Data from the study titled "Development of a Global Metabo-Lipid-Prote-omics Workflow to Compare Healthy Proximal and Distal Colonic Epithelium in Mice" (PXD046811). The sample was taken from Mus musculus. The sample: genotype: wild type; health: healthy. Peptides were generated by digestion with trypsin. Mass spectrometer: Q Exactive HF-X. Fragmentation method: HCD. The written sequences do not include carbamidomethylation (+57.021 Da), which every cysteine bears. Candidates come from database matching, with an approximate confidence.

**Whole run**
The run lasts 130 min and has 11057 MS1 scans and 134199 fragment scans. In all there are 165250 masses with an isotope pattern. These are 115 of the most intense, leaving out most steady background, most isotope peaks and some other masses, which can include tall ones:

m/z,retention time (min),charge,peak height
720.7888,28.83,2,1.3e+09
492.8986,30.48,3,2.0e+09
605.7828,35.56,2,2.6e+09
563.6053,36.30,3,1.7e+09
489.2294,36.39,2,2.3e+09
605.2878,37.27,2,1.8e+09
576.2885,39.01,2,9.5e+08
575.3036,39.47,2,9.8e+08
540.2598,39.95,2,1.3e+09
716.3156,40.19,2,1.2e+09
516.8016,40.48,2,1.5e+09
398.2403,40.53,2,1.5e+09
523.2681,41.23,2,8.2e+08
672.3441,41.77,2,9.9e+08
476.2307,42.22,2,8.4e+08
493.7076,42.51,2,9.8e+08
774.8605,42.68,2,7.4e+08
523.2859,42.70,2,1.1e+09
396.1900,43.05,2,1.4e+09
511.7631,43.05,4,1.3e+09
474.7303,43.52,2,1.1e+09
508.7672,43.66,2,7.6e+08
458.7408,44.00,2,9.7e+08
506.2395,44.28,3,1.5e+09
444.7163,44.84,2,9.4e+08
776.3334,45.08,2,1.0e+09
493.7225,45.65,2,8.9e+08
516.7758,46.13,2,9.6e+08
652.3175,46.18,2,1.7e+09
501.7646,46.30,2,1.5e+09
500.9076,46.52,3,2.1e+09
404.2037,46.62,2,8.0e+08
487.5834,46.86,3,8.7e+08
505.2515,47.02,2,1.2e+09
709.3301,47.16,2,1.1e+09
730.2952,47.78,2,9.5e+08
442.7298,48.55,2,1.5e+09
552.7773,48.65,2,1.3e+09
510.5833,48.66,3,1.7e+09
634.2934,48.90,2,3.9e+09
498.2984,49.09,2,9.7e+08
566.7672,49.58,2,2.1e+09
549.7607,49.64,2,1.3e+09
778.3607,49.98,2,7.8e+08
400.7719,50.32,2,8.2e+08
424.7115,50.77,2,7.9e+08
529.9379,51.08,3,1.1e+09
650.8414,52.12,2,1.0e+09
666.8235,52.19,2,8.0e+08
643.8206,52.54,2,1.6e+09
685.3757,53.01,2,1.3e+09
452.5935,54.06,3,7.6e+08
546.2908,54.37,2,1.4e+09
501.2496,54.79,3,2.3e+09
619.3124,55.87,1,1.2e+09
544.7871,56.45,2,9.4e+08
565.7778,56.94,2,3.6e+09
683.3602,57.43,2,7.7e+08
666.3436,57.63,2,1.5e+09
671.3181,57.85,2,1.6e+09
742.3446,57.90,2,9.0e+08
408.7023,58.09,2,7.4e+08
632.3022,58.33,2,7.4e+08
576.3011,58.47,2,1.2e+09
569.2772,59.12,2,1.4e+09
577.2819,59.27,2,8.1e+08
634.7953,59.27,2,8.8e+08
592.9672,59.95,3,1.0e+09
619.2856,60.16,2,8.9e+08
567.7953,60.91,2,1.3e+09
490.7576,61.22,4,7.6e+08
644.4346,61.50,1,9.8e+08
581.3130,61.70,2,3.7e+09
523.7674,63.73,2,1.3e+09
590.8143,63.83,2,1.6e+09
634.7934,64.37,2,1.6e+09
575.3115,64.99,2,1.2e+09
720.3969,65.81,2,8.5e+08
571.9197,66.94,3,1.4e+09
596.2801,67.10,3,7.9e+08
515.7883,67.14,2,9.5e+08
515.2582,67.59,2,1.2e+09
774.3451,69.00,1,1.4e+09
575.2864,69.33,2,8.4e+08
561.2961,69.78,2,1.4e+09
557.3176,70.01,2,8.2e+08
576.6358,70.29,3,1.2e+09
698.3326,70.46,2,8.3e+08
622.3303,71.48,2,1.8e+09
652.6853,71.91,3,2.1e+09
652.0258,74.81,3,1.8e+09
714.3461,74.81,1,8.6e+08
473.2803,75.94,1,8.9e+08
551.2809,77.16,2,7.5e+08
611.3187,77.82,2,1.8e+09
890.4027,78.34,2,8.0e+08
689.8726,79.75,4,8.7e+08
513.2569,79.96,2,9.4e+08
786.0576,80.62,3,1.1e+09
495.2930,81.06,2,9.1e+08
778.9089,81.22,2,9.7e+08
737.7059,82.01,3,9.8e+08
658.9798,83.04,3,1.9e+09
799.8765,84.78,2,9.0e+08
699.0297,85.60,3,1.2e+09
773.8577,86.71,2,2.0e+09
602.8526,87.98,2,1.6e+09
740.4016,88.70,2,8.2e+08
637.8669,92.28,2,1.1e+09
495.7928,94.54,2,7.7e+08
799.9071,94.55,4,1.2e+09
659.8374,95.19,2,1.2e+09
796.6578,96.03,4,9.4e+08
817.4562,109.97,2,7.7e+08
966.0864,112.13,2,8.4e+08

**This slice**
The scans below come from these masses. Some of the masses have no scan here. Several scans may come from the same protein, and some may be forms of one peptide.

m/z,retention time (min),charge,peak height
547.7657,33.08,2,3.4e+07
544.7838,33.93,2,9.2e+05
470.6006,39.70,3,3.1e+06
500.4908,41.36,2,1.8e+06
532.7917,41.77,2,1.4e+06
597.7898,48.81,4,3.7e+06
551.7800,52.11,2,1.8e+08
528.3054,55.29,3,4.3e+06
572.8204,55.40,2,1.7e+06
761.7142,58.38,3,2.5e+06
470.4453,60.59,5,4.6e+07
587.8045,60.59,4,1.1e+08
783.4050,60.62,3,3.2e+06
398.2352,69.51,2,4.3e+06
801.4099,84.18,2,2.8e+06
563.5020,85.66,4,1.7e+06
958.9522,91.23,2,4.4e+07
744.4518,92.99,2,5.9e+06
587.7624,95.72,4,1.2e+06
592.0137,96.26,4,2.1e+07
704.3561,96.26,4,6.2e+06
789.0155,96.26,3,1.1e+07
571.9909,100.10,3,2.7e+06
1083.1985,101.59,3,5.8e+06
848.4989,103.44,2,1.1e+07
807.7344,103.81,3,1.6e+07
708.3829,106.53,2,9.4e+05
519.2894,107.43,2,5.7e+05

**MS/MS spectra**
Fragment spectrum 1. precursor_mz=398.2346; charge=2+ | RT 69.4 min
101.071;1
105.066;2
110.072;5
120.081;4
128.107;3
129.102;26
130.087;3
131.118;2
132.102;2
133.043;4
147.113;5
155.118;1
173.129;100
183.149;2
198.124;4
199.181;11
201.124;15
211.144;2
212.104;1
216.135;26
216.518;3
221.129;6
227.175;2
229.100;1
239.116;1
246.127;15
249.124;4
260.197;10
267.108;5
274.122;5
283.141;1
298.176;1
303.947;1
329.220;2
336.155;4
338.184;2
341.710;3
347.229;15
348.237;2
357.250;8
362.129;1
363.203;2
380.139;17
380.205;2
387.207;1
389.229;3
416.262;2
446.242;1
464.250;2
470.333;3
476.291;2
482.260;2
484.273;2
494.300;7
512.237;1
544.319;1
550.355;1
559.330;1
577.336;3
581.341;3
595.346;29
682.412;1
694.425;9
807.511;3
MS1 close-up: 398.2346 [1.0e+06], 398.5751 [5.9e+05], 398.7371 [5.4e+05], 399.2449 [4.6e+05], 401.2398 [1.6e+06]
First choice: SITFSKL
P(correct): 85%
Runners-up: SITFTVK [10%]
Protein: Delta(3,5)-Delta(2,4)-dienoyl-CoA isomerase, mitochondrial (Ech1, O35459)
Peak annotations under the best match:
120.081 → imm(F)
132.102 → y(1)
173.129 → a(2)
198.124 → internal SK-H2O
201.124 → b(2)
216.135 → internal SK
221.129 → internal TF-CO
249.124 → internal TF
260.197 → y(2)
298.176 → y(5)^2
329.220 → y(3)-H2O
336.155 → internal TFS
347.229 → y(3)
363.203 → internal FSK
389.229 → precursor-H2O^2
464.250 → internal TFSK
476.291 → y(4)-H2O
494.300 → y(4)
577.336 → y(5)-H2O
595.346 → y(5)

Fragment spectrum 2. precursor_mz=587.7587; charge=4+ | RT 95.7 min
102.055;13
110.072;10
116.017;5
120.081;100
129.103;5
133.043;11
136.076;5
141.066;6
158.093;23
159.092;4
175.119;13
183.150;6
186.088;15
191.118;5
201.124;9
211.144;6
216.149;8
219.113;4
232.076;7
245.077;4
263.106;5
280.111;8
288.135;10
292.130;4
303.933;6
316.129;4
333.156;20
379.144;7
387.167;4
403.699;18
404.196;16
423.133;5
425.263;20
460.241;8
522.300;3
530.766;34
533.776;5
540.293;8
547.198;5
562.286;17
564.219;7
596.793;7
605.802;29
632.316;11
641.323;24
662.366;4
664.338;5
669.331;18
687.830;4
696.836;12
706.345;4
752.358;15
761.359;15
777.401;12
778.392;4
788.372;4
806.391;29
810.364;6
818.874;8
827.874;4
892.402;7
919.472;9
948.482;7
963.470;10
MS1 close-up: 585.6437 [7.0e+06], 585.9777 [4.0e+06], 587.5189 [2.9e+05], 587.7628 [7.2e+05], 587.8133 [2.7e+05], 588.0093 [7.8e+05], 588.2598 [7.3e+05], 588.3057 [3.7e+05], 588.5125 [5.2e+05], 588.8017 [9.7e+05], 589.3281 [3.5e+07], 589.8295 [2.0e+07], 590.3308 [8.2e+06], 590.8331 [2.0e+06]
First choice: not identified

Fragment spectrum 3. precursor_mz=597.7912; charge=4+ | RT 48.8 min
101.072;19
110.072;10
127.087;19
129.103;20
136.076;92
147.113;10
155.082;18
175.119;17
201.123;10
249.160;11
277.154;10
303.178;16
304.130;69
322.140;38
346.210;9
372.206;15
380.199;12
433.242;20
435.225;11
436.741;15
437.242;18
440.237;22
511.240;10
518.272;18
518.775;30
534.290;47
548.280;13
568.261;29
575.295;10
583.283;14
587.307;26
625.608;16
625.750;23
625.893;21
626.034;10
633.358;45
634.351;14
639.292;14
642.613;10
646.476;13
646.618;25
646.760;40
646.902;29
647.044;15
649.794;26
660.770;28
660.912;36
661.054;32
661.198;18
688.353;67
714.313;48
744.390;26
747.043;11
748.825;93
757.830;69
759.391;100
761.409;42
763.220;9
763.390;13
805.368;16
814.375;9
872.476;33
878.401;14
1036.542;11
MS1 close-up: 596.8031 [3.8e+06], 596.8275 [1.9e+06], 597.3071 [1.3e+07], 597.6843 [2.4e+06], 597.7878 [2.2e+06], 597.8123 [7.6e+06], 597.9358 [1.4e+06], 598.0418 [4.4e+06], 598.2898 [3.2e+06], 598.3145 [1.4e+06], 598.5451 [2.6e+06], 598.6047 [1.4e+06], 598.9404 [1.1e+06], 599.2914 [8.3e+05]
First choice: RAPEEVSDHNYESIQVTSAQK
P(correct): 99%
Protein: Delta(3,5)-Delta(2,4)-dienoyl-CoA isomerase, mitochondrial (Ech1, O35459)
Peak annotations:
101.072 → imm(Q)
110.072 → imm(H)
129.103 → y(1)-H2O
136.076 → imm(Y)
147.113 → y(1)
346.210 → y(3)
372.206 → y(7)-H2O^2
433.242 → y(4)
511.240 → b(9)^2
534.290 → y(5)
568.261 → b(10)^2
583.283 → b(5)
633.358 → y(6)
649.794 → b(11)^2
714.313 → b(12)^2
744.390 → y(7)-NH3
748.825 → b(13)-H2O^2
757.830 → b(13)^2
805.368 → b(14)-H2O^2
814.375 → b(14)^2
878.401 → b(15)^2
Probable second peptide in the scan: GTYLATFHQR/2 at m/z 597.31, with y(1) 175.119, y(2) 303.178, b(3) 322.140, b(4) 435.225, y(3) 440.237, y(4) 587.307, y(5) 688.353, y(6) 759.391, y(7) 872.476

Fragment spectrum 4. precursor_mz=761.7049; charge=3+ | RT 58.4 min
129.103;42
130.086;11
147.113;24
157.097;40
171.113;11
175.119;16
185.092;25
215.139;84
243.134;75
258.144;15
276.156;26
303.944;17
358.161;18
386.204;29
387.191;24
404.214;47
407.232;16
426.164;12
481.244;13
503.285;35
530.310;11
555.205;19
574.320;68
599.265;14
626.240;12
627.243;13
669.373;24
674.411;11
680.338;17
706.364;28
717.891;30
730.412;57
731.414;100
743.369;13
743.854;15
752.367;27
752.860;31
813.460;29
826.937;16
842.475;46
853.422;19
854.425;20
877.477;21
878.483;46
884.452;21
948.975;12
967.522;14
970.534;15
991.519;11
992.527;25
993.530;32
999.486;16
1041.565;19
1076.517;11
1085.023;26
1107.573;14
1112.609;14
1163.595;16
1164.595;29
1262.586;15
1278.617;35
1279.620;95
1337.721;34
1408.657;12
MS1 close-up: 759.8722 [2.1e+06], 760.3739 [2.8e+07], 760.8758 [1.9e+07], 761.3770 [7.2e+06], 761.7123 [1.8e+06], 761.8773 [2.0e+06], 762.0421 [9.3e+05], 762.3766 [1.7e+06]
First choice: IGN[+0.9840]TEDGALPKEDEPSVGQVAR
P(correct): 50%
Runners-up: IGNTEDGALPKEDEPSVGQVAR with an M+1 precursor [40%]
Protein: (E3-independent) E2 ubiquitin-conjugating enzyme UBE2O (Ube2o, Q6ZPJ3)
Peak annotations under the best match:
171.113 → b(2)
175.119 → y(1)
258.144 → a(3)
387.191 → b(4)
407.232 → y(8)^2
530.310 → y(5)
706.364 → y(13)^2
813.460 → y(8)
826.937 → y(16)^2
884.452 → y(17)^2
948.975 → y(18)^2
999.486 → y(19)^2
1076.517 → y(21)-H2O^2

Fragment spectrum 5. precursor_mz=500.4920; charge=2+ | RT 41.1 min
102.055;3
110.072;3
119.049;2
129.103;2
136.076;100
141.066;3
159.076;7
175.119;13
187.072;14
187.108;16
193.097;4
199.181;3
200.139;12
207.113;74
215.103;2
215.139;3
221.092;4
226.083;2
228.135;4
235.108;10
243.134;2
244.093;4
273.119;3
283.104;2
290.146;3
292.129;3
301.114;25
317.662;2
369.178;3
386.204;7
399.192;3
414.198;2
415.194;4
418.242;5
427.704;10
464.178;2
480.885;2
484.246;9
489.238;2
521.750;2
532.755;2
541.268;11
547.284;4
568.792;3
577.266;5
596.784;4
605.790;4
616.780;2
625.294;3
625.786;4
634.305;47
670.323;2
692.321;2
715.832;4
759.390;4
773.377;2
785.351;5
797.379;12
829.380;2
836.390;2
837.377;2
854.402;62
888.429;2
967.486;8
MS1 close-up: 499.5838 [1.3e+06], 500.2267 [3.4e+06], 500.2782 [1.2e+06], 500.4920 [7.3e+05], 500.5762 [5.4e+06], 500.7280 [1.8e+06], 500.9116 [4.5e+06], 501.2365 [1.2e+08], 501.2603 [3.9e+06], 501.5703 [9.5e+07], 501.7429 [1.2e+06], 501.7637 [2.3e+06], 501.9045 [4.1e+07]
First choice: unknown
Some peaks fit a peptide that may have been co-isolated: AYGENIGYSEKDR/3 at m/z 501.24, with y(1) 175.119, b(2) 235.108, y(2) 290.146, b(3) 292.129, y(3) 418.242, y(4) 547.284, y(6) 797.379, y(7) 854.402, y(8) 967.486

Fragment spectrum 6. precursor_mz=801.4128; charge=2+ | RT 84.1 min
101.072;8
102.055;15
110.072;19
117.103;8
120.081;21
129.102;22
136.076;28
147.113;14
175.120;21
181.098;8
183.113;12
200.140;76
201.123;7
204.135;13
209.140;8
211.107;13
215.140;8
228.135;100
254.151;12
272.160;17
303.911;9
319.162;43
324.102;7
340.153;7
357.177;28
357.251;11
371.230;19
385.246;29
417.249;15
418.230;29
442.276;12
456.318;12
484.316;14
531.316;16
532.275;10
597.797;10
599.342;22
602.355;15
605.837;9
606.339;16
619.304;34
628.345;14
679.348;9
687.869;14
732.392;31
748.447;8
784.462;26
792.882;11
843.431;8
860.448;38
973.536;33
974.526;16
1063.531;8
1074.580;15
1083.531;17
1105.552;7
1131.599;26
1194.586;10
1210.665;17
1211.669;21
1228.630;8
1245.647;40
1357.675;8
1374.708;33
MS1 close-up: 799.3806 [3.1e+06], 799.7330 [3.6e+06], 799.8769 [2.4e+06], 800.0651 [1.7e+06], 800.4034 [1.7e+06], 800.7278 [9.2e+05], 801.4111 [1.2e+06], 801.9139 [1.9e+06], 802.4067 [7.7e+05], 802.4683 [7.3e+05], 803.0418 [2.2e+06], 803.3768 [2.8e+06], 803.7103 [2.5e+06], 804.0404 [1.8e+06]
First choice: NLENGTLQLSDLER
P(correct): 99%
Protein: Serine/threonine-protein kinase 24 (Stk24, Q99KH8)
Peak annotations:
101.072 → imm(Q)
102.055 → imm(E)
175.120 → y(1)
183.113 → internal LS-H2O
200.140 → a(2)
201.123 → internal LS
211.107 → b(2)-NH3
215.140 → internal TL
228.135 → b(2)
254.151 → internal GTL-H2O
272.160 → internal GTL
340.153 → b(3)-NH3
357.177 → b(3)
417.249 → y(3)
532.275 → y(4)
619.304 → y(5)
732.392 → y(6)
843.431 → y(7)-NH3
860.448 → y(7)
973.536 → y(8)
1074.580 → y(9)
1131.599 → y(10)
1228.630 → y(11)-NH3
1245.647 → y(11)
1357.675 → y(12)-NH3

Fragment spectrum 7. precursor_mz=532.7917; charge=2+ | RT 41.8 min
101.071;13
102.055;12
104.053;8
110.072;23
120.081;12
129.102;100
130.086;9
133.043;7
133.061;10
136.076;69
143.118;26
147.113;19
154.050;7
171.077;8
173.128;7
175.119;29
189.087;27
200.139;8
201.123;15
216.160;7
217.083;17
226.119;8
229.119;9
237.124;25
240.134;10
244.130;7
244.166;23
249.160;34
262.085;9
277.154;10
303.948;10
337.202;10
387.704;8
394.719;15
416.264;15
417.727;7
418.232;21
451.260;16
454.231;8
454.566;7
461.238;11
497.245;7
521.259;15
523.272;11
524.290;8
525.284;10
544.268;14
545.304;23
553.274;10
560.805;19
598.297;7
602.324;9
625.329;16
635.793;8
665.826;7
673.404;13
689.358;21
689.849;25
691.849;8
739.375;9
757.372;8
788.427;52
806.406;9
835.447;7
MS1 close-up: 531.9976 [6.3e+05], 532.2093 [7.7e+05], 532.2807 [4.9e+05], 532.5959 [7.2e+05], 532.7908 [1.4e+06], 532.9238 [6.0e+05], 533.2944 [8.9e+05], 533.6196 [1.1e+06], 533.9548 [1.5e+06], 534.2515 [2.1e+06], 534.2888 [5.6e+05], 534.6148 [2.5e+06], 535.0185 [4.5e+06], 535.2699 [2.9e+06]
First choice: YLDKELAGR
P(correct): 99%
Protein: Golgi-associated PDZ and coiled-coil motif-containing protein (Gopc, Q8BH60)
Peak annotations:
102.055 → imm(E)
136.076 → imm(Y)
175.119 → y(1)
249.160 → a(2)
277.154 → b(2)
337.202 → y(6)^2
394.719 → y(7)^2
416.264 → y(4)
451.260 → y(8)^2
545.304 → y(5)
673.404 → y(6)
788.427 → y(7)

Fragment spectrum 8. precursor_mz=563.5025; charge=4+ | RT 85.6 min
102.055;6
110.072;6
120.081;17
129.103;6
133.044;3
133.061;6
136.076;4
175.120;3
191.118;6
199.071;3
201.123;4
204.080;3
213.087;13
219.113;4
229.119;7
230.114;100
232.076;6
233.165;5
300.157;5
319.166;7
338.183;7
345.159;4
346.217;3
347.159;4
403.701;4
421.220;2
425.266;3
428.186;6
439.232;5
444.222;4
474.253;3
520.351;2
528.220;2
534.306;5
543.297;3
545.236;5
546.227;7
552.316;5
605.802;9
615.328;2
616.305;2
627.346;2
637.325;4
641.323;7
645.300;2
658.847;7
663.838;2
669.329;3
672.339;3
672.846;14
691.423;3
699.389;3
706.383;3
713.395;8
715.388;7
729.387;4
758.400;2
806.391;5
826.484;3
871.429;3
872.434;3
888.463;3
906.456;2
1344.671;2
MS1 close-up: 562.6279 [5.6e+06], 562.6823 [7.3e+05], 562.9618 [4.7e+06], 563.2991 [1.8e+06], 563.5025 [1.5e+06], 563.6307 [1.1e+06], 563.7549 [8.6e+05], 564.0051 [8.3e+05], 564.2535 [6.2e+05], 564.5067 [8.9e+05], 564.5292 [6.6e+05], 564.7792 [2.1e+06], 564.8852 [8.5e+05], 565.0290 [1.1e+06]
First choice: AFACFDEEASGFIHEDHLR
P(correct): 90%
Protein: Myosin regulatory light polypeptide 9 (Myl9, Q9CQ19)
Peak annotations:
102.055 → imm(E)
110.072 → imm(H)
120.081 → imm(F)
133.044 → imm(C(cam))
175.120 → y(1)
191.118 → a(2)
219.113 → b(2)
403.701 → y(6)^2
425.266 → y(3)
605.802 → y(10)^2
641.323 → y(11)^2
669.329 → y(5)
806.391 → y(6)

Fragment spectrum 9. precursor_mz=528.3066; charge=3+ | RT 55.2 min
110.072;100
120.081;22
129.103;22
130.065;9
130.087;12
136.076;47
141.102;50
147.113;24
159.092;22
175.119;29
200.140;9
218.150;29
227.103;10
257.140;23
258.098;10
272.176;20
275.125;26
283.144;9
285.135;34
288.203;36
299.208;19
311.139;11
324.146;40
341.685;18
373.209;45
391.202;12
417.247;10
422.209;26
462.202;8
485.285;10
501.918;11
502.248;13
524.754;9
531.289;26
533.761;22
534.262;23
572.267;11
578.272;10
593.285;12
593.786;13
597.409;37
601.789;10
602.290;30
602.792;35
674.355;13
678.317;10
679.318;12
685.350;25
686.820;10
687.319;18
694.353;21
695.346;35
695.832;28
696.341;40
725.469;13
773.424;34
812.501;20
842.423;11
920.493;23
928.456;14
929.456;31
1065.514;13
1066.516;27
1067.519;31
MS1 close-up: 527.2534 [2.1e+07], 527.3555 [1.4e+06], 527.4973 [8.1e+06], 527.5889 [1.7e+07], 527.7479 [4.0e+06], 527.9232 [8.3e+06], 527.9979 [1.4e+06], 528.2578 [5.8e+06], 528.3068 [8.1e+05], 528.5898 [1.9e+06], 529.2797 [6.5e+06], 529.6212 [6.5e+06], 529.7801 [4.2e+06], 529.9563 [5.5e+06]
First choice: RLSQQSASGAPVLLR
P(correct): 90%
Protein: Persulfide dioxygenase ETHE1, mitochondrial (Ethe1, Q9DCM0)
Peak annotations:
175.119 → y(1)
288.203 → y(2)
299.208 → y(5)^2
341.685 → b(6)-H2O^2
485.285 → b(4)
597.409 → y(5)
725.469 → y(7)
812.501 → y(8)
Probable second peptide in the scan: HFVGMLPEK/2 at m/z 529.28, with y(1) 147.113, b(2) 285.135, y(3) 373.209, b(5) 572.267, y(6) 674.355, b(6) 685.350, y(7) 773.424, y(8) 920.493

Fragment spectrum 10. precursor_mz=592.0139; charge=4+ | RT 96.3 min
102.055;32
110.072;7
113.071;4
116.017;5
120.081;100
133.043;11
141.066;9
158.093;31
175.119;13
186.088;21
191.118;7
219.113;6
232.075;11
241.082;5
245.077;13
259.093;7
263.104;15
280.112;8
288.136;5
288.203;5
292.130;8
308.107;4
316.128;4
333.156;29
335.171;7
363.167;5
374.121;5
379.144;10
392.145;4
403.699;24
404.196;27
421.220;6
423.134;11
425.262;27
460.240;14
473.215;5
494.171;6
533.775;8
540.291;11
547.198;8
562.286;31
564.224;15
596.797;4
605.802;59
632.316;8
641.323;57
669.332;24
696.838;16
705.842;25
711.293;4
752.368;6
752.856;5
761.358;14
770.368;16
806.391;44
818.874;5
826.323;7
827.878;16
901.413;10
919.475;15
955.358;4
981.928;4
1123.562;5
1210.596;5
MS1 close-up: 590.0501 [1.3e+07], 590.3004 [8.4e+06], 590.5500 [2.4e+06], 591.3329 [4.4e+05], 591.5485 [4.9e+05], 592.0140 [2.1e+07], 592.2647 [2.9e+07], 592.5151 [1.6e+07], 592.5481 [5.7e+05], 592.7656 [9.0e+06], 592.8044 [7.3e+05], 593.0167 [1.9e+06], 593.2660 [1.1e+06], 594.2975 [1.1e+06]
Relative to scan 8, this peptide measures about 114.05 Da heavier. Recurring here: scan 8's y(1), y(3), y(5), y(6), y(6)^2, y(10)^2 and y(11)^2. Shifted by that mass: that scan's b(2) to 333.156 (b(3) here).
First choice: NAFACFDEEASGFIHEDHLR
P(correct): 99%
Protein: Myosin regulatory light polypeptide 9 (Myl9, Q9CQ19)
Peak annotations:
102.055 → imm(E)
110.072 → imm(H)
120.081 → imm(F)
133.043 → imm(C(cam))
158.093 → a(2)
175.119 → y(1)
186.088 → b(2)
191.118 → internal AF-CO
219.113 → internal AF
232.075 → internal AC
241.082 → internal EE-H2O
245.077 → internal DE
259.093 → internal EE
263.104 → internal FD
280.112 → internal CF-CO
288.203 → y(2)
292.130 → internal SGF
308.107 → internal CF
316.128 → b(3)-NH3
333.156 → b(3)
335.171 → y(5)^2
363.167 → internal ASGF
374.121 → internal DEE
379.144 → internal FAC
392.145 → internal FDE
403.699 → y(6)^2
404.196 → b(4)
423.134 → internal CFD
425.262 → y(3)
460.240 → y(7)^2
494.171 → internal ACFD
533.775 → y(8)^2
540.291 → y(4)
547.198 → b(5)-NH3
562.286 → y(9)^2
564.224 → b(5)
596.797 → y(10)-H2O^2
605.802 → y(10)^2
632.316 → y(11)-H2O^2
641.323 → y(11)^2
669.332 → y(5)
696.838 → y(12)-H2O^2
705.842 → y(12)^2
711.293 → b(6)
761.358 → y(13)-H2O^2
770.368 → y(13)^2
806.391 → y(6)
818.874 → y(14)-H2O^2
826.323 → b(7)
827.878 → y(14)^2
901.413 → y(15)^2
919.475 → y(7)
955.358 → b(8)
1123.562 → y(9)
1210.596 → y(10)

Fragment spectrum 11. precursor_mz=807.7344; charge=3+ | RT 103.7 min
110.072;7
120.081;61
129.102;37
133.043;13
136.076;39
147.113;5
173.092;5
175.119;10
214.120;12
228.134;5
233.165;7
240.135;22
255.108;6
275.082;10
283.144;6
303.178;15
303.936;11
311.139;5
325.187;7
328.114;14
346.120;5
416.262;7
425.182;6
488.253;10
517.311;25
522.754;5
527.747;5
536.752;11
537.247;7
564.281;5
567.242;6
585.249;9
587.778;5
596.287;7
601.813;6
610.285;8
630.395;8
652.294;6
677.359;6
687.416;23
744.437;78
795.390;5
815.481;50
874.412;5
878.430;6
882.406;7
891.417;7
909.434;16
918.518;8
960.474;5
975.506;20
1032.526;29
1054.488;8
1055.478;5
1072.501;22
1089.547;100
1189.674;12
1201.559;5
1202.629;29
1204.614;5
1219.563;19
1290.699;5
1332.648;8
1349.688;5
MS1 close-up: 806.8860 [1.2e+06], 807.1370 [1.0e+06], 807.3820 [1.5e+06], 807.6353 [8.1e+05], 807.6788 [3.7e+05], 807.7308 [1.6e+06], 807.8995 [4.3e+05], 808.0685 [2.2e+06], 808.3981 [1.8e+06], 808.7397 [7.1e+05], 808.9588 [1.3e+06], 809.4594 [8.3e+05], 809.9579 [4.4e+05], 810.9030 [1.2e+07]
First choice: EKPDDPLNYFIGGCAGGLTLGAR
P(correct): 99%
Protein: NADH dehydrogenase [ubiquinone] 1 alpha subcomplex subunit 11 (Ndufa11, Q9D8B4)
Peak annotations:
120.081 → imm(F)
133.043 → imm(C(cam))
136.076 → imm(Y)
175.119 → y(1)
228.134 → internal LN
240.135 → b(2)-H2O
275.082 → internal GGC
283.144 → internal YF-CO
303.178 → y(3)
311.139 → internal YF
325.187 → internal PLN
328.114 → internal PDD
346.120 → internal GGCA
416.262 → y(4)
425.182 → internal NYF
488.253 → y(10)^2
517.311 → y(5)
527.747 → b(9)-H2O^2
536.752 → b(9)^2
567.242 → b(5)-H2O
585.249 → b(5)
610.285 → b(10)^2
630.395 → y(6)
652.294 → internal PDDPLN
687.416 → y(7)
744.437 → y(8)
795.390 → b(7)
815.481 → y(9)
891.417 → b(8)-H2O
909.434 → b(8)
975.506 → y(10)
1032.526 → y(11)
1054.488 → b(9)-H2O
1055.478 → b(9)-NH3
1072.501 → b(9)
1089.547 → y(12)
1201.559 → b(10)-H2O
1202.629 → y(13)
1219.563 → b(10)
1332.648 → b(11)
1349.688 → y(14)

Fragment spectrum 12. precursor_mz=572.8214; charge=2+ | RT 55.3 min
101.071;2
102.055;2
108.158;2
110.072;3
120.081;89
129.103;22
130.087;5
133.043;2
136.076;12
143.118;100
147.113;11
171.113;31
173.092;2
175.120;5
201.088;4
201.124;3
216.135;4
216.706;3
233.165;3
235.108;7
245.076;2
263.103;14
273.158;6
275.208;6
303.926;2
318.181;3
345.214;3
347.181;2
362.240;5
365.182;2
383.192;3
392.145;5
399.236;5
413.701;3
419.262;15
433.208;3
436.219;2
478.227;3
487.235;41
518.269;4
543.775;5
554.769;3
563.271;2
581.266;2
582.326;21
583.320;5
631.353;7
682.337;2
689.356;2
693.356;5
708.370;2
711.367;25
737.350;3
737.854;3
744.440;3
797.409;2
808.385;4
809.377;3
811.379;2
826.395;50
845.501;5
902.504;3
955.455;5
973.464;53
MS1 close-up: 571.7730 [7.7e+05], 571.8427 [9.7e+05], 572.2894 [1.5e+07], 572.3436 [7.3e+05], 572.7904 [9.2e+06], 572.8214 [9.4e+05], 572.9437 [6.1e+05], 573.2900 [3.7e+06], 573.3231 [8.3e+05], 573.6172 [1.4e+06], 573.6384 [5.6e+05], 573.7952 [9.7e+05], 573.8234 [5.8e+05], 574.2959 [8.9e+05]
First choice: EAVTILSQQR
P(correct): 90%
Protein: Golgi-associated PDZ and coiled-coil motif-containing protein (Gopc, Q8BH60)
Peak annotations:
101.071 → imm(Q)
102.055 → a(1)
173.092 → a(2)
175.120 → y(1)
201.088 → b(2)
383.192 → b(4)-H2O
518.269 → y(4)
631.353 → y(5)
744.440 → y(6)
Probable second peptide in the scan: RELPPDQAEYCIAR/3 at m/z 573.28, with b(3) 399.236, y(5) 682.337, b(6) 708.370, y(6) 811.379

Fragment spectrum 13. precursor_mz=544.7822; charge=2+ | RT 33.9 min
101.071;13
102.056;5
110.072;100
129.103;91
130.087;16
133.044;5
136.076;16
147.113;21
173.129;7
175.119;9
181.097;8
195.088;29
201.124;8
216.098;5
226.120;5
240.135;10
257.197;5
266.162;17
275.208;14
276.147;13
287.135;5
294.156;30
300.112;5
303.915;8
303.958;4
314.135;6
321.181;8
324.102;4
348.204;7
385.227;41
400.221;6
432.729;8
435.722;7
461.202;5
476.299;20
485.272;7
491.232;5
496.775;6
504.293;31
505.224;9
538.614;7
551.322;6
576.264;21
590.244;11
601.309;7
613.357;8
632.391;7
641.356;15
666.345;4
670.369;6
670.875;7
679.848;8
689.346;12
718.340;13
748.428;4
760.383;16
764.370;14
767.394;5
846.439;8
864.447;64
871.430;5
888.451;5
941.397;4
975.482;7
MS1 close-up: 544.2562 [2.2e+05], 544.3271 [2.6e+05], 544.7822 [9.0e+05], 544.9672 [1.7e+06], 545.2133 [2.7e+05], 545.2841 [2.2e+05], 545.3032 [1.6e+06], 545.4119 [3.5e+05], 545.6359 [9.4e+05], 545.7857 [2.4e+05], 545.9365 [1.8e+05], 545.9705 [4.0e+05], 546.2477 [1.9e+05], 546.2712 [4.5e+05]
First choice: LSQAIAGGDEK
P(correct): 99%
Protein: Sharpin (Sharpin, Q91WA6)
Peak annotations:
101.071 → imm(Q)
102.056 → imm(E)
129.103 → y(1)-H2O
130.087 → y(1)-NH3
147.113 → y(1)
173.129 → a(2)
201.124 → b(2)
400.221 → b(4)
435.722 → y(9)-H2O^2
505.224 → y(5)
576.264 → y(6)
641.356 → b(7)
689.346 → y(7)
760.383 → y(8)
871.430 → y(9)-NH3
888.451 → y(9)
975.482 → y(10)

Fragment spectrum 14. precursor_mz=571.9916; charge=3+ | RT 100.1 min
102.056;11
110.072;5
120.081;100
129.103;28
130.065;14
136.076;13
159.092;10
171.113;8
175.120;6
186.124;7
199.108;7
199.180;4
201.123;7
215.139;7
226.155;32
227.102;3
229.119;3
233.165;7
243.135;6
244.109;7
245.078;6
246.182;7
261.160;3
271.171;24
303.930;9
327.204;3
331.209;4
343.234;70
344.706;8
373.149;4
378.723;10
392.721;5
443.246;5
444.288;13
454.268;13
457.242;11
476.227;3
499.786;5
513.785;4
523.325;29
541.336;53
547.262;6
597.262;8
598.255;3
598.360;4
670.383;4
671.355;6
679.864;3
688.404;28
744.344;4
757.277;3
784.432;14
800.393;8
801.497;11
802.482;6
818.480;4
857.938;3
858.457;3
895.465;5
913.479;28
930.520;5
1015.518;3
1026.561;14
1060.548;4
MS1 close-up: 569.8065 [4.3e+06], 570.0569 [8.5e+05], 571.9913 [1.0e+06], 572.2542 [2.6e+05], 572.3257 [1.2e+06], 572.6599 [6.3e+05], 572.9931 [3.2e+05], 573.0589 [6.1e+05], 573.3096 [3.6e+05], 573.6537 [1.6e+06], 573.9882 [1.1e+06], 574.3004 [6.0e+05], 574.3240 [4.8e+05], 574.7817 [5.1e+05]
First choice: IGKLEGWELFPTPKV
P(correct): 99%
Protein: NADH dehydrogenase [ubiquinone] 1 alpha subcomplex subunit 11 (Ndufa11, Q9D8B4)
Peak annotations:
102.056 → imm(E)
120.081 → imm(F)
159.092 → imm(W)
171.113 → b(2)
186.124 → internal GK
199.108 → internal PT
215.139 → internal LE-CO
226.155 → internal PK
233.165 → internal LF-CO
243.135 → internal LE
244.109 → internal GW
246.182 → y(2)
261.160 → internal LF
271.171 → b(5)^2
327.204 → internal TPK
343.234 → y(3)
344.706 → y(6)^2
373.149 → internal EGW
392.721 → b(7)^2
444.288 → y(4)
457.242 → b(8)^2
513.785 → b(9)^2
523.325 → b(5)-H2O
541.336 → b(5)
598.360 → b(6)
688.404 → y(6)
784.432 → b(7)
801.497 → y(7)
895.465 → b(8)-H2O
913.479 → b(8)
930.520 → y(8)
1026.561 → b(9)

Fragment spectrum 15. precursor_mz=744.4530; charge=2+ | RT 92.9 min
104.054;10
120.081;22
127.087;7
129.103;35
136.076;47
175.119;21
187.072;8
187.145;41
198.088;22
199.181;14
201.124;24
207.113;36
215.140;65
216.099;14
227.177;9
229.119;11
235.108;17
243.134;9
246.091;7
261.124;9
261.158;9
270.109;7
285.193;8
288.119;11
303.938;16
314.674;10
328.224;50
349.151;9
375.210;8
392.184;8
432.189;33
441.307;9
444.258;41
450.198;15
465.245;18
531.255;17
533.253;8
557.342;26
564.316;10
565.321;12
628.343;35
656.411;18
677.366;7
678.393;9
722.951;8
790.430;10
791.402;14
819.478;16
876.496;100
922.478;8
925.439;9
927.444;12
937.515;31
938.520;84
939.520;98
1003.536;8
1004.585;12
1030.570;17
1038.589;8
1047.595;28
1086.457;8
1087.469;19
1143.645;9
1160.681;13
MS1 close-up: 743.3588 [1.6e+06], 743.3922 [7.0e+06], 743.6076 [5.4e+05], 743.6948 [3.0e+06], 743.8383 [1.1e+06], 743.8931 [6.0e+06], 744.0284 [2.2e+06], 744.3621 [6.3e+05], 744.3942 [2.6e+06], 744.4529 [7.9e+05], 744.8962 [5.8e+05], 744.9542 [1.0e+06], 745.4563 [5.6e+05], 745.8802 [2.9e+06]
First choice: TLLLHPAIFGLHR
P(correct): 85%
Protein: Cystic fibrosis transmembrane conductance regulator (Cftr, P26361)
Peak annotations:
120.081 → imm(F)
175.119 → y(1)
187.145 → a(2)
215.140 → b(2)
328.224 → b(3)
441.307 → b(4)
1030.570 → y(9)-NH3
1047.595 → y(9)
1143.645 → y(10)-NH3
1160.681 → y(10)
Probable second peptide in the scan: SFNTVPYIVGFNK/2 at m/z 743.39, with b(2) 235.108, y(2) 261.158, b(3) 349.151, b(4) 450.198, y(4) 465.245, y(5) 564.316, y(8) 937.515

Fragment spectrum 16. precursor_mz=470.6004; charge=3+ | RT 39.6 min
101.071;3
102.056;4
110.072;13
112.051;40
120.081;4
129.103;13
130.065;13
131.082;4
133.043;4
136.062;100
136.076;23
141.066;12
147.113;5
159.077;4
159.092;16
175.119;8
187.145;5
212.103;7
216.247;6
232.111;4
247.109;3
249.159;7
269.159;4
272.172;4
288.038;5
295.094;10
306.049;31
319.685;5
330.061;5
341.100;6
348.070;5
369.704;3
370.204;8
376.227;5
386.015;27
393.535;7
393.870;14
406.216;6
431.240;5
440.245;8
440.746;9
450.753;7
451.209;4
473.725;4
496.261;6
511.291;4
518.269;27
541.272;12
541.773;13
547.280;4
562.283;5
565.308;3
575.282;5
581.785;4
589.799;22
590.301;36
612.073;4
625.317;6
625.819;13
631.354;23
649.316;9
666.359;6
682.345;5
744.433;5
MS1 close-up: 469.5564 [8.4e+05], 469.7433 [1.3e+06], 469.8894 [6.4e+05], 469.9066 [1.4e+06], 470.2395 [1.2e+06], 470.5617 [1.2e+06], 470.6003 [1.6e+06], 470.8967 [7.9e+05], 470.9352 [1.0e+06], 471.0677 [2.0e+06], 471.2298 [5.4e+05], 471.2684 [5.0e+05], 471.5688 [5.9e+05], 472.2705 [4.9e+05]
Compared with scan 12, this peptide measures about 265.15 Da heavier. The peaks in common include scan 12's y(1), y(4), y(5) and y(6).
First choice: HKEAVTILSQQR
P(correct): 90%
Protein: Golgi-associated PDZ and coiled-coil motif-containing protein (Gopc, Q8BH60)
Peak annotations:
101.071 → imm(Q)
102.056 → imm(E)
110.072 → imm(H)
175.119 → y(1)
431.240 → y(3)
518.269 → y(4)
565.308 → b(5)
631.354 → y(5)
666.359 → b(6)
744.433 → y(6)

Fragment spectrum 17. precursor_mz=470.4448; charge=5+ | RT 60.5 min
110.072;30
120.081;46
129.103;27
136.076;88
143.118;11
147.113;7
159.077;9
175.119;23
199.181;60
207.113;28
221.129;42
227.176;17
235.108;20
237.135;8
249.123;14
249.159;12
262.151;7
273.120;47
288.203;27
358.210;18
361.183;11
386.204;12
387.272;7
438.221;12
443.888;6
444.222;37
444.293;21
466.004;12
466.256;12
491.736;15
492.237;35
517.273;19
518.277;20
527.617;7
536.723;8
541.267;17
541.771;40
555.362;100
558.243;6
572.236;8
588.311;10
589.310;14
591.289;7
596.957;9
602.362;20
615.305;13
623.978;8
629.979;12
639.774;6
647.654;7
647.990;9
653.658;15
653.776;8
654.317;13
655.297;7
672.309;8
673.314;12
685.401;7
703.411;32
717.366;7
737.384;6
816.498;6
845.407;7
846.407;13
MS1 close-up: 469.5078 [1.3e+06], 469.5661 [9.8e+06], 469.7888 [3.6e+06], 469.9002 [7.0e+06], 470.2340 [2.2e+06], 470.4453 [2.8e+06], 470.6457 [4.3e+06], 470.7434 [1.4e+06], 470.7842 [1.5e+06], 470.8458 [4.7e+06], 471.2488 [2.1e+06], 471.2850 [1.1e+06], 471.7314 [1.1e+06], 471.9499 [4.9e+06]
First choice: LLYAVNTHCHADHITGTGVLR
P(correct): 99%
Protein: Persulfide dioxygenase ETHE1, mitochondrial (Ethe1, Q9DCM0)
Peak annotations:
110.072 → imm(H)
136.076 → imm(Y)
175.119 → y(1)
199.181 → a(2)
227.176 → b(2)
288.203 → y(2)
386.204 → internal AVNT
387.272 → y(3)
444.293 → y(4)
596.957 → y(16)^3
602.362 → y(6)
629.979 → y(17)^3
653.658 → y(18)^3
685.401 → y(7)-H2O
703.411 → y(7)
816.498 → y(8)

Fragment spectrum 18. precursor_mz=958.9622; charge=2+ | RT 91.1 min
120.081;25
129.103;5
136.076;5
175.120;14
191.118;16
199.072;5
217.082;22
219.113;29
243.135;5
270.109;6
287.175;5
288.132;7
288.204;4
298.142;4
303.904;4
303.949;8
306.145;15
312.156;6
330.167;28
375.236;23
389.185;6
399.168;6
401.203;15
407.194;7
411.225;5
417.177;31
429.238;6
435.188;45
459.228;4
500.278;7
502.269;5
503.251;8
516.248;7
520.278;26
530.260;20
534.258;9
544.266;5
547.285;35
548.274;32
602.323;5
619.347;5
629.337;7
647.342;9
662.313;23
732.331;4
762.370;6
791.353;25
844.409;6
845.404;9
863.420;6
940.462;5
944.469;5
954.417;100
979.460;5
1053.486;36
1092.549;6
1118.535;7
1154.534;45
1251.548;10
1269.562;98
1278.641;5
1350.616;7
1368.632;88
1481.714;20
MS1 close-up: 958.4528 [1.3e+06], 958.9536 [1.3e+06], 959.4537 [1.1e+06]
First choice: FASEIVDTVYEDGDSIR with an M+1 precursor
P(correct): 90%
Protein: Collagen alpha-3(VI) chain (Col6a3, E9PWQ3)
Peak annotations:
120.081 → imm(F)
136.076 → imm(Y)
175.120 → y(1)
191.118 → a(2)
199.072 → internal SE-H2O
217.082 → internal SE
219.113 → b(2)
243.135 → internal EI
288.132 → b(3)-H2O
288.204 → y(2)
306.145 → b(3)
312.156 → internal SEI-H2O
330.167 → internal SEI
375.236 → y(3)
401.203 → internal ASEI
407.194 → a(4)
417.177 → b(4)-H2O
429.238 → internal SEIV
435.188 → b(4)
520.278 → a(5)
530.260 → b(5)-H2O
547.285 → y(5)
548.274 → b(5)
619.347 → a(6)
629.337 → b(6)-H2O
647.342 → b(6)
662.313 → y(6)
762.370 → b(7)
791.353 → y(7)
845.404 → b(8)-H2O
863.420 → b(8)
944.469 → b(9)-H2O
954.417 → y(8)
1053.486 → y(9)
1154.534 → y(10)
1251.548 → y(11)-H2O
1269.562 → y(11)
1350.616 → y(12)-H2O
1368.632 → y(12)
1481.714 → y(13)

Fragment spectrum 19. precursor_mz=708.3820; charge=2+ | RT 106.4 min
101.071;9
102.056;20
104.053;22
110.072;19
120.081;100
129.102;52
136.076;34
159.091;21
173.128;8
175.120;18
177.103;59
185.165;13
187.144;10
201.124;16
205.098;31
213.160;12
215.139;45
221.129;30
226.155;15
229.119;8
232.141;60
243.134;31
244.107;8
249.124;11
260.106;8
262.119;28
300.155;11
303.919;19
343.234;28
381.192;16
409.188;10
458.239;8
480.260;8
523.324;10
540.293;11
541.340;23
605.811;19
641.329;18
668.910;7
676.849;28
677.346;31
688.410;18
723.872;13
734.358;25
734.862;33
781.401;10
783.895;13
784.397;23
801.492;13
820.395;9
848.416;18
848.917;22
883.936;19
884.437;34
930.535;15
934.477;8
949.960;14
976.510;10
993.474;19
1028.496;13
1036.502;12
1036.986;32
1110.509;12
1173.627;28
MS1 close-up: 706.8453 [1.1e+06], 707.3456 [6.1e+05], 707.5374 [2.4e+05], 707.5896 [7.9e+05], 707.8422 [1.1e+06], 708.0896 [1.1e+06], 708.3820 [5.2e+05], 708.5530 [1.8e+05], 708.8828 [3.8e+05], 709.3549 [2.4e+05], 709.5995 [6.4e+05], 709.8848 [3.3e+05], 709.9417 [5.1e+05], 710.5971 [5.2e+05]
Compared with scan 14, the neutral mass is about 298.20 Da lighter. Recurring here: that scan's y(3), y(6), y(7) and y(8). Moved by the same mass: that scan's b(5) to 243.134 (b(2) here), b(6) to 300.155 (b(3) here).
First choice: LEGWELFPTPKV
P(correct): 98%
Protein: NADH dehydrogenase [ubiquinone] 1 alpha subcomplex subunit 11 (Ndufa11, Q9D8B4)
Peak annotations:
102.056 → imm(E)
120.081 → imm(F)
159.091 → imm(W)
215.139 → a(2)
243.134 → b(2)
300.155 → b(3)
343.234 → y(3)
523.324 → y(5)-H2O
541.340 → y(5)
641.329 → b(11)-NH3^2
688.410 → y(6)
801.492 → y(7)
930.535 → y(8)
1173.627 → y(10)

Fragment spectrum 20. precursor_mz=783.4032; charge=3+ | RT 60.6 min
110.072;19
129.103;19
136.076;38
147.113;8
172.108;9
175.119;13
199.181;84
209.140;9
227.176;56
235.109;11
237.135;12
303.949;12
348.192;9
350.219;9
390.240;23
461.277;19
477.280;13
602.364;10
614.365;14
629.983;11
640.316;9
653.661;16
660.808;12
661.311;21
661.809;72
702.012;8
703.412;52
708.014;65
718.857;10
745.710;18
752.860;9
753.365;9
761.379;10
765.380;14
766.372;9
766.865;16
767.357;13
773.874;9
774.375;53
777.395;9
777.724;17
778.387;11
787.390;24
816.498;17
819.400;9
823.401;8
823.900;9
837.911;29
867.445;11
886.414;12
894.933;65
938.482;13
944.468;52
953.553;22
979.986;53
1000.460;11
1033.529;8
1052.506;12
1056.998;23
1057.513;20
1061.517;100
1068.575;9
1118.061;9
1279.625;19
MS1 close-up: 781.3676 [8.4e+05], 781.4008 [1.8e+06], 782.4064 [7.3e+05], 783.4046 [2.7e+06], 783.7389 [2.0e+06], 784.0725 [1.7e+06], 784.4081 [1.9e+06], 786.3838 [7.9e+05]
Same neutral mass as scan 17, at another charge and at about the same time. Shared peaks include that scan's b(2), y(1), y(6), y(7), y(8) and y(18)^3.
First choice: LLYAVNTHCHADHITGTGVLR
P(correct): 99%
Protein: Persulfide dioxygenase ETHE1, mitochondrial (Ethe1, Q9DCM0)
Peak annotations:
110.072 → imm(H)
136.076 → imm(Y)
175.119 → y(1)
199.181 → a(2)
227.176 → b(2)
235.109 → internal YA
348.192 → internal LYA
390.240 → b(3)
461.277 → b(4)
477.280 → y(9)^2
602.364 → y(6)
653.661 → y(18)^3
703.412 → y(7)
708.014 → y(19)^3
718.857 → y(13)^2
745.710 → y(20)^3
766.865 → b(13)^2
777.395 → precursor-H2O^3
777.724 → precursor-NH3^3
778.387 → y(14)-H2O^2
787.390 → y(14)^2
816.498 → y(8)
823.401 → b(14)^2
823.900 → b(14)^2 iso1
837.911 → y(15)^2
886.414 → y(16)-NH3^2
894.933 → y(16)^2
944.468 → y(17)^2
953.553 → y(9)
979.986 → y(18)^2
1052.506 → y(19)-H2O^2
1061.517 → y(19)^2
1068.575 → y(10)
1118.061 → y(20)^2

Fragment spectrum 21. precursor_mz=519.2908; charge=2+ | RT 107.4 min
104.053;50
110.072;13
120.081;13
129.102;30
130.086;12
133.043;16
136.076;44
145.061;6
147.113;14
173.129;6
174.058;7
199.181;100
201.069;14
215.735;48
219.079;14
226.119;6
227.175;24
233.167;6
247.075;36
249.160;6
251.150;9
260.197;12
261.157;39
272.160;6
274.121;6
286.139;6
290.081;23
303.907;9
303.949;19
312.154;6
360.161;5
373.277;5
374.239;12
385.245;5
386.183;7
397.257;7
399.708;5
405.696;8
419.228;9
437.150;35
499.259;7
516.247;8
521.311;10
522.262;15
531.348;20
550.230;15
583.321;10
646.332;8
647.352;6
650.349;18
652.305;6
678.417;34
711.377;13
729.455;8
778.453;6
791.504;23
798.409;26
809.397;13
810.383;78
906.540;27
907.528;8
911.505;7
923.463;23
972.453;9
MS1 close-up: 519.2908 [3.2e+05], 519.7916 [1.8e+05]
First choice: MDLFSALIK
P(correct): 99%
Protein: (E3-independent) E2 ubiquitin-conjugating enzyme UBE2O (Ube2o, Q6ZPJ3)
Peak annotations:
104.053 → imm(M)
120.081 → imm(F)
129.102 → y(1)-H2O
130.086 → y(1)-NH3
147.113 → y(1)
219.079 → a(2)
247.075 → b(2)
260.197 → y(2)
272.160 → internal SAL
360.161 → b(3)
373.277 → y(3)
385.245 → internal SALI
419.228 → internal LFSA
531.348 → y(5)
678.417 → y(6)
791.504 → y(7)
906.540 → y(8)

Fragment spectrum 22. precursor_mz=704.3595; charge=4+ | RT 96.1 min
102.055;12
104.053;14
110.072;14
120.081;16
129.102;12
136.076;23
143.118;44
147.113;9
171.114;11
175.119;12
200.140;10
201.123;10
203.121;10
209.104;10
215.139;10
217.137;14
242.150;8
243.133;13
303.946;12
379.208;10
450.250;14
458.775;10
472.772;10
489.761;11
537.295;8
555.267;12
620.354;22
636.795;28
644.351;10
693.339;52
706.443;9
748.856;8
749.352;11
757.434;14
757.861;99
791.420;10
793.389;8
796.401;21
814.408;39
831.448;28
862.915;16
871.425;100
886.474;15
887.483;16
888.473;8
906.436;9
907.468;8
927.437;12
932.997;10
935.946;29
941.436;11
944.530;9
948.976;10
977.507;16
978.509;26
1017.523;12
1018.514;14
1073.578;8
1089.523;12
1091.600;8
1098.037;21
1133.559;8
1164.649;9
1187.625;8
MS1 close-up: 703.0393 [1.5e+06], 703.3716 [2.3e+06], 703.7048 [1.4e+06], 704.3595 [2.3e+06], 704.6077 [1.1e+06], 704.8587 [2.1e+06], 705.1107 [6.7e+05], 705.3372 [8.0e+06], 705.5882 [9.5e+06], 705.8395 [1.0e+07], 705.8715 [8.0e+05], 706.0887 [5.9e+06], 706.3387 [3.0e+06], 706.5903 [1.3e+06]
First choice: GIIQHAPNLENIELYWNSYNNRR
P(correct): 99%
Protein: Protein NDRG2 (Ndrg2, Q9QYG0)
Peak annotations:
102.055 → imm(E)
110.072 → imm(H)
136.076 → imm(Y)
143.118 → a(2)
171.114 → b(2)
175.119 → y(1)
209.104 → internal HA
215.139 → internal LE-CO
242.150 → internal IQ
243.133 → internal LE
379.208 → internal IQH
450.250 → internal IQHA
472.772 → b(9)^2
537.295 → b(10)^2
555.267 → y(8)^2
620.354 → b(6)
636.795 → y(9)^2
693.339 → y(10)^2
748.856 → y(11)-H2O^2
749.352 → y(11)-NH3^2
757.861 → y(11)^2
814.408 → y(12)^2
831.448 → b(8)
862.915 → y(13)-NH3^2
871.425 → y(13)^2
927.437 → y(14)-NH3^2
935.946 → y(14)^2
944.530 → b(9)
1073.578 → b(10)
1089.523 → y(17)-NH3^2
1098.037 → y(17)^2
1133.559 → y(18)^2
1187.625 → b(11)

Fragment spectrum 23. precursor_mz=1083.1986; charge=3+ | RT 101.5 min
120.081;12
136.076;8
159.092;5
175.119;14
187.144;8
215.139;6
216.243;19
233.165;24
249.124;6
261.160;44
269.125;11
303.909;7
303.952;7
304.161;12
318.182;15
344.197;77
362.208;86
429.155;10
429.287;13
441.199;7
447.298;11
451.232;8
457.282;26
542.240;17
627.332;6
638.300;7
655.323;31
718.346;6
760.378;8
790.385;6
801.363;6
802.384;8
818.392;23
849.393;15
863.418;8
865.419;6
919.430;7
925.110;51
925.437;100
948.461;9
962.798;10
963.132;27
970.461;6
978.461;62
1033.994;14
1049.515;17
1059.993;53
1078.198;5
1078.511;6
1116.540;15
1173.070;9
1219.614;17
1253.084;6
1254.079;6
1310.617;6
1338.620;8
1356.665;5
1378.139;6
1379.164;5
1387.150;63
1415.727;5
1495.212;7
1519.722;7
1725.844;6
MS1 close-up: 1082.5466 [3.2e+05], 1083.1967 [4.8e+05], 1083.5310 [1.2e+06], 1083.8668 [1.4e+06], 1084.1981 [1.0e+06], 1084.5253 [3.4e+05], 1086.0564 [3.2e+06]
First choice: IFTLPGNCLIYP[+15.9949]AHDYHGLTVSTVEEER
P(correct): 70%
Protein: Persulfide dioxygenase ETHE1, mitochondrial (Ethe1, Q9DCM0), if the peptide is right
Peak annotations:
120.081 → imm(F)
136.076 → imm(Y)
175.119 → y(1)
187.144 → internal TL-CO
215.139 → internal TL
233.165 → a(2)
249.124 → internal FT
261.160 → b(2)
269.125 → internal PGN
304.161 → y(2)
344.197 → b(3)-H2O
362.208 → b(3)
429.155 → internal PGNC
457.282 → b(4)-H2O
542.240 → internal PGNCL
655.323 → internal PGNCLI
760.378 → y(13)^2
849.393 → y(7)
948.461 → y(8)
962.798 → y(25)^3
963.132 → y(25)^3 iso1
978.461 → y(17)^2
1049.515 → y(9)
1059.993 → y(18)^2
1116.540 → y(19)^2
1173.070 → y(20)^2
1219.614 → y(11)
1253.084 → y(21)^2
1338.620 → y(23)^2
1356.665 → y(12)
1378.139 → y(24)-H2O^2
1387.150 → y(24)^2
1519.722 → y(13)

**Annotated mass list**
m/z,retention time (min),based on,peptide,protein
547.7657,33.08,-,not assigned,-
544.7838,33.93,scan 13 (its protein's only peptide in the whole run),LSQAIAGGDEK,Sharpin (rests on one peptide)
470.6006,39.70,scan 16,HKEAVTILSQQR,Gopc
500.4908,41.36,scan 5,not assigned,-
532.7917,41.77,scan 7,YLDKELAGR,Gopc
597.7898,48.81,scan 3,RAPEEVSDHNYESIQVTSAQK,Ech1
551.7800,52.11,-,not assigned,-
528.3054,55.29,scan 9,RLSQQSASGAPVLLR,Ethe1
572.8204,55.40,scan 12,EAVTILSQQR,Gopc
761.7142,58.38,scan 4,IGN[+0.9840]TEDGALPKEDEPSVGQVAR (uncertain),Ube2o
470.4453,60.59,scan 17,LLYAVNTHCHADHITGTGVLR,Ethe1
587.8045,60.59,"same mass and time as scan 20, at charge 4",LLYAVNTHCHADHITGTGVLR,Ethe1
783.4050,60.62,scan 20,LLYAVNTHCHADHITGTGVLR,Ethe1
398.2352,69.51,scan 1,SITFSKL,Ech1
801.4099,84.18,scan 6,NLENGTLQLSDLER,Stk24
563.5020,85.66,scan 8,AFACFDEEASGFIHEDHLR,Myl9
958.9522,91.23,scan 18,FASEIVDTVYEDGDSIR with an M+1 precursor,Col6a3
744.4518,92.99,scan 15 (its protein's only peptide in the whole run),TLLLHPAIFGLHR,Cftr (rests on one peptide)
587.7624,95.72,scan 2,not assigned,-
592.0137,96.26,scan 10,NAFACFDEEASGFIHEDHLR,Myl9
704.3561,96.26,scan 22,GIIQHAPNLENIELYWNSYNNRR,Ndrg2
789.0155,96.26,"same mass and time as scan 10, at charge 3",NAFACFDEEASGFIHEDHLR,Myl9
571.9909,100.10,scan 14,IGKLEGWELFPTPKV,Ndufa11
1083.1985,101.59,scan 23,IFTLPGNCLIYP[+15.9949]AHDYHGLTVSTVEEER (uncertain),"Ethe1, if the peptide is right"
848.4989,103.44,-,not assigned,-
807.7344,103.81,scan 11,EKPDDPLNYFIGGCAGGLTLGAR,Ndufa11
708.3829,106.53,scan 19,LEGWELFPTPKV,Ndufa11
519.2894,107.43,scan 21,MDLFSALIK,Ube2o

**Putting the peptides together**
- Scans 1 and 3: 2 peptides of Delta(3,5)-Delta(2,4)-dienoyl-CoA isomerase, mitochondrial (Ech1, O35459). These scans cover residues 44-64 and 321-327 of its 327 residues.
- Scans 4 and 21: 2 peptides of (E3-independent) E2 ubiquitin-conjugating enzyme UBE2O (Ube2o, Q6ZPJ3). These scans cover residues 657-678 and 979-987 of its 1288 residues.
- Scans 7, 12 and 16: 3 peptides of Golgi-associated PDZ and coiled-coil motif-containing protein (Gopc, Q8BH60). These scans cover residues 210-218 and 350-361 of its 463 residues.
- Scans 8 and 10: 2 peptides of Myosin regulatory light polypeptide 9 (Myl9, Q9CQ19). These scans cover residues 105-124 of its 172 residues.
- Scans 9, 17 and 20: 2 peptides of Persulfide dioxygenase ETHE1, mitochondrial (Ethe1, Q9DCM0). These scans cover residues 12-26 and 72-92 of its 254 residues. Scan 23 may belong here too.
- Scans 11, 14 and 19: 3 peptides of NADH dehydrogenase [ubiquinone] 1 alpha subcomplex subunit 11 (Ndufa11, Q9D8B4). These scans cover residues 82-104 and 127-141 of its 141 residues.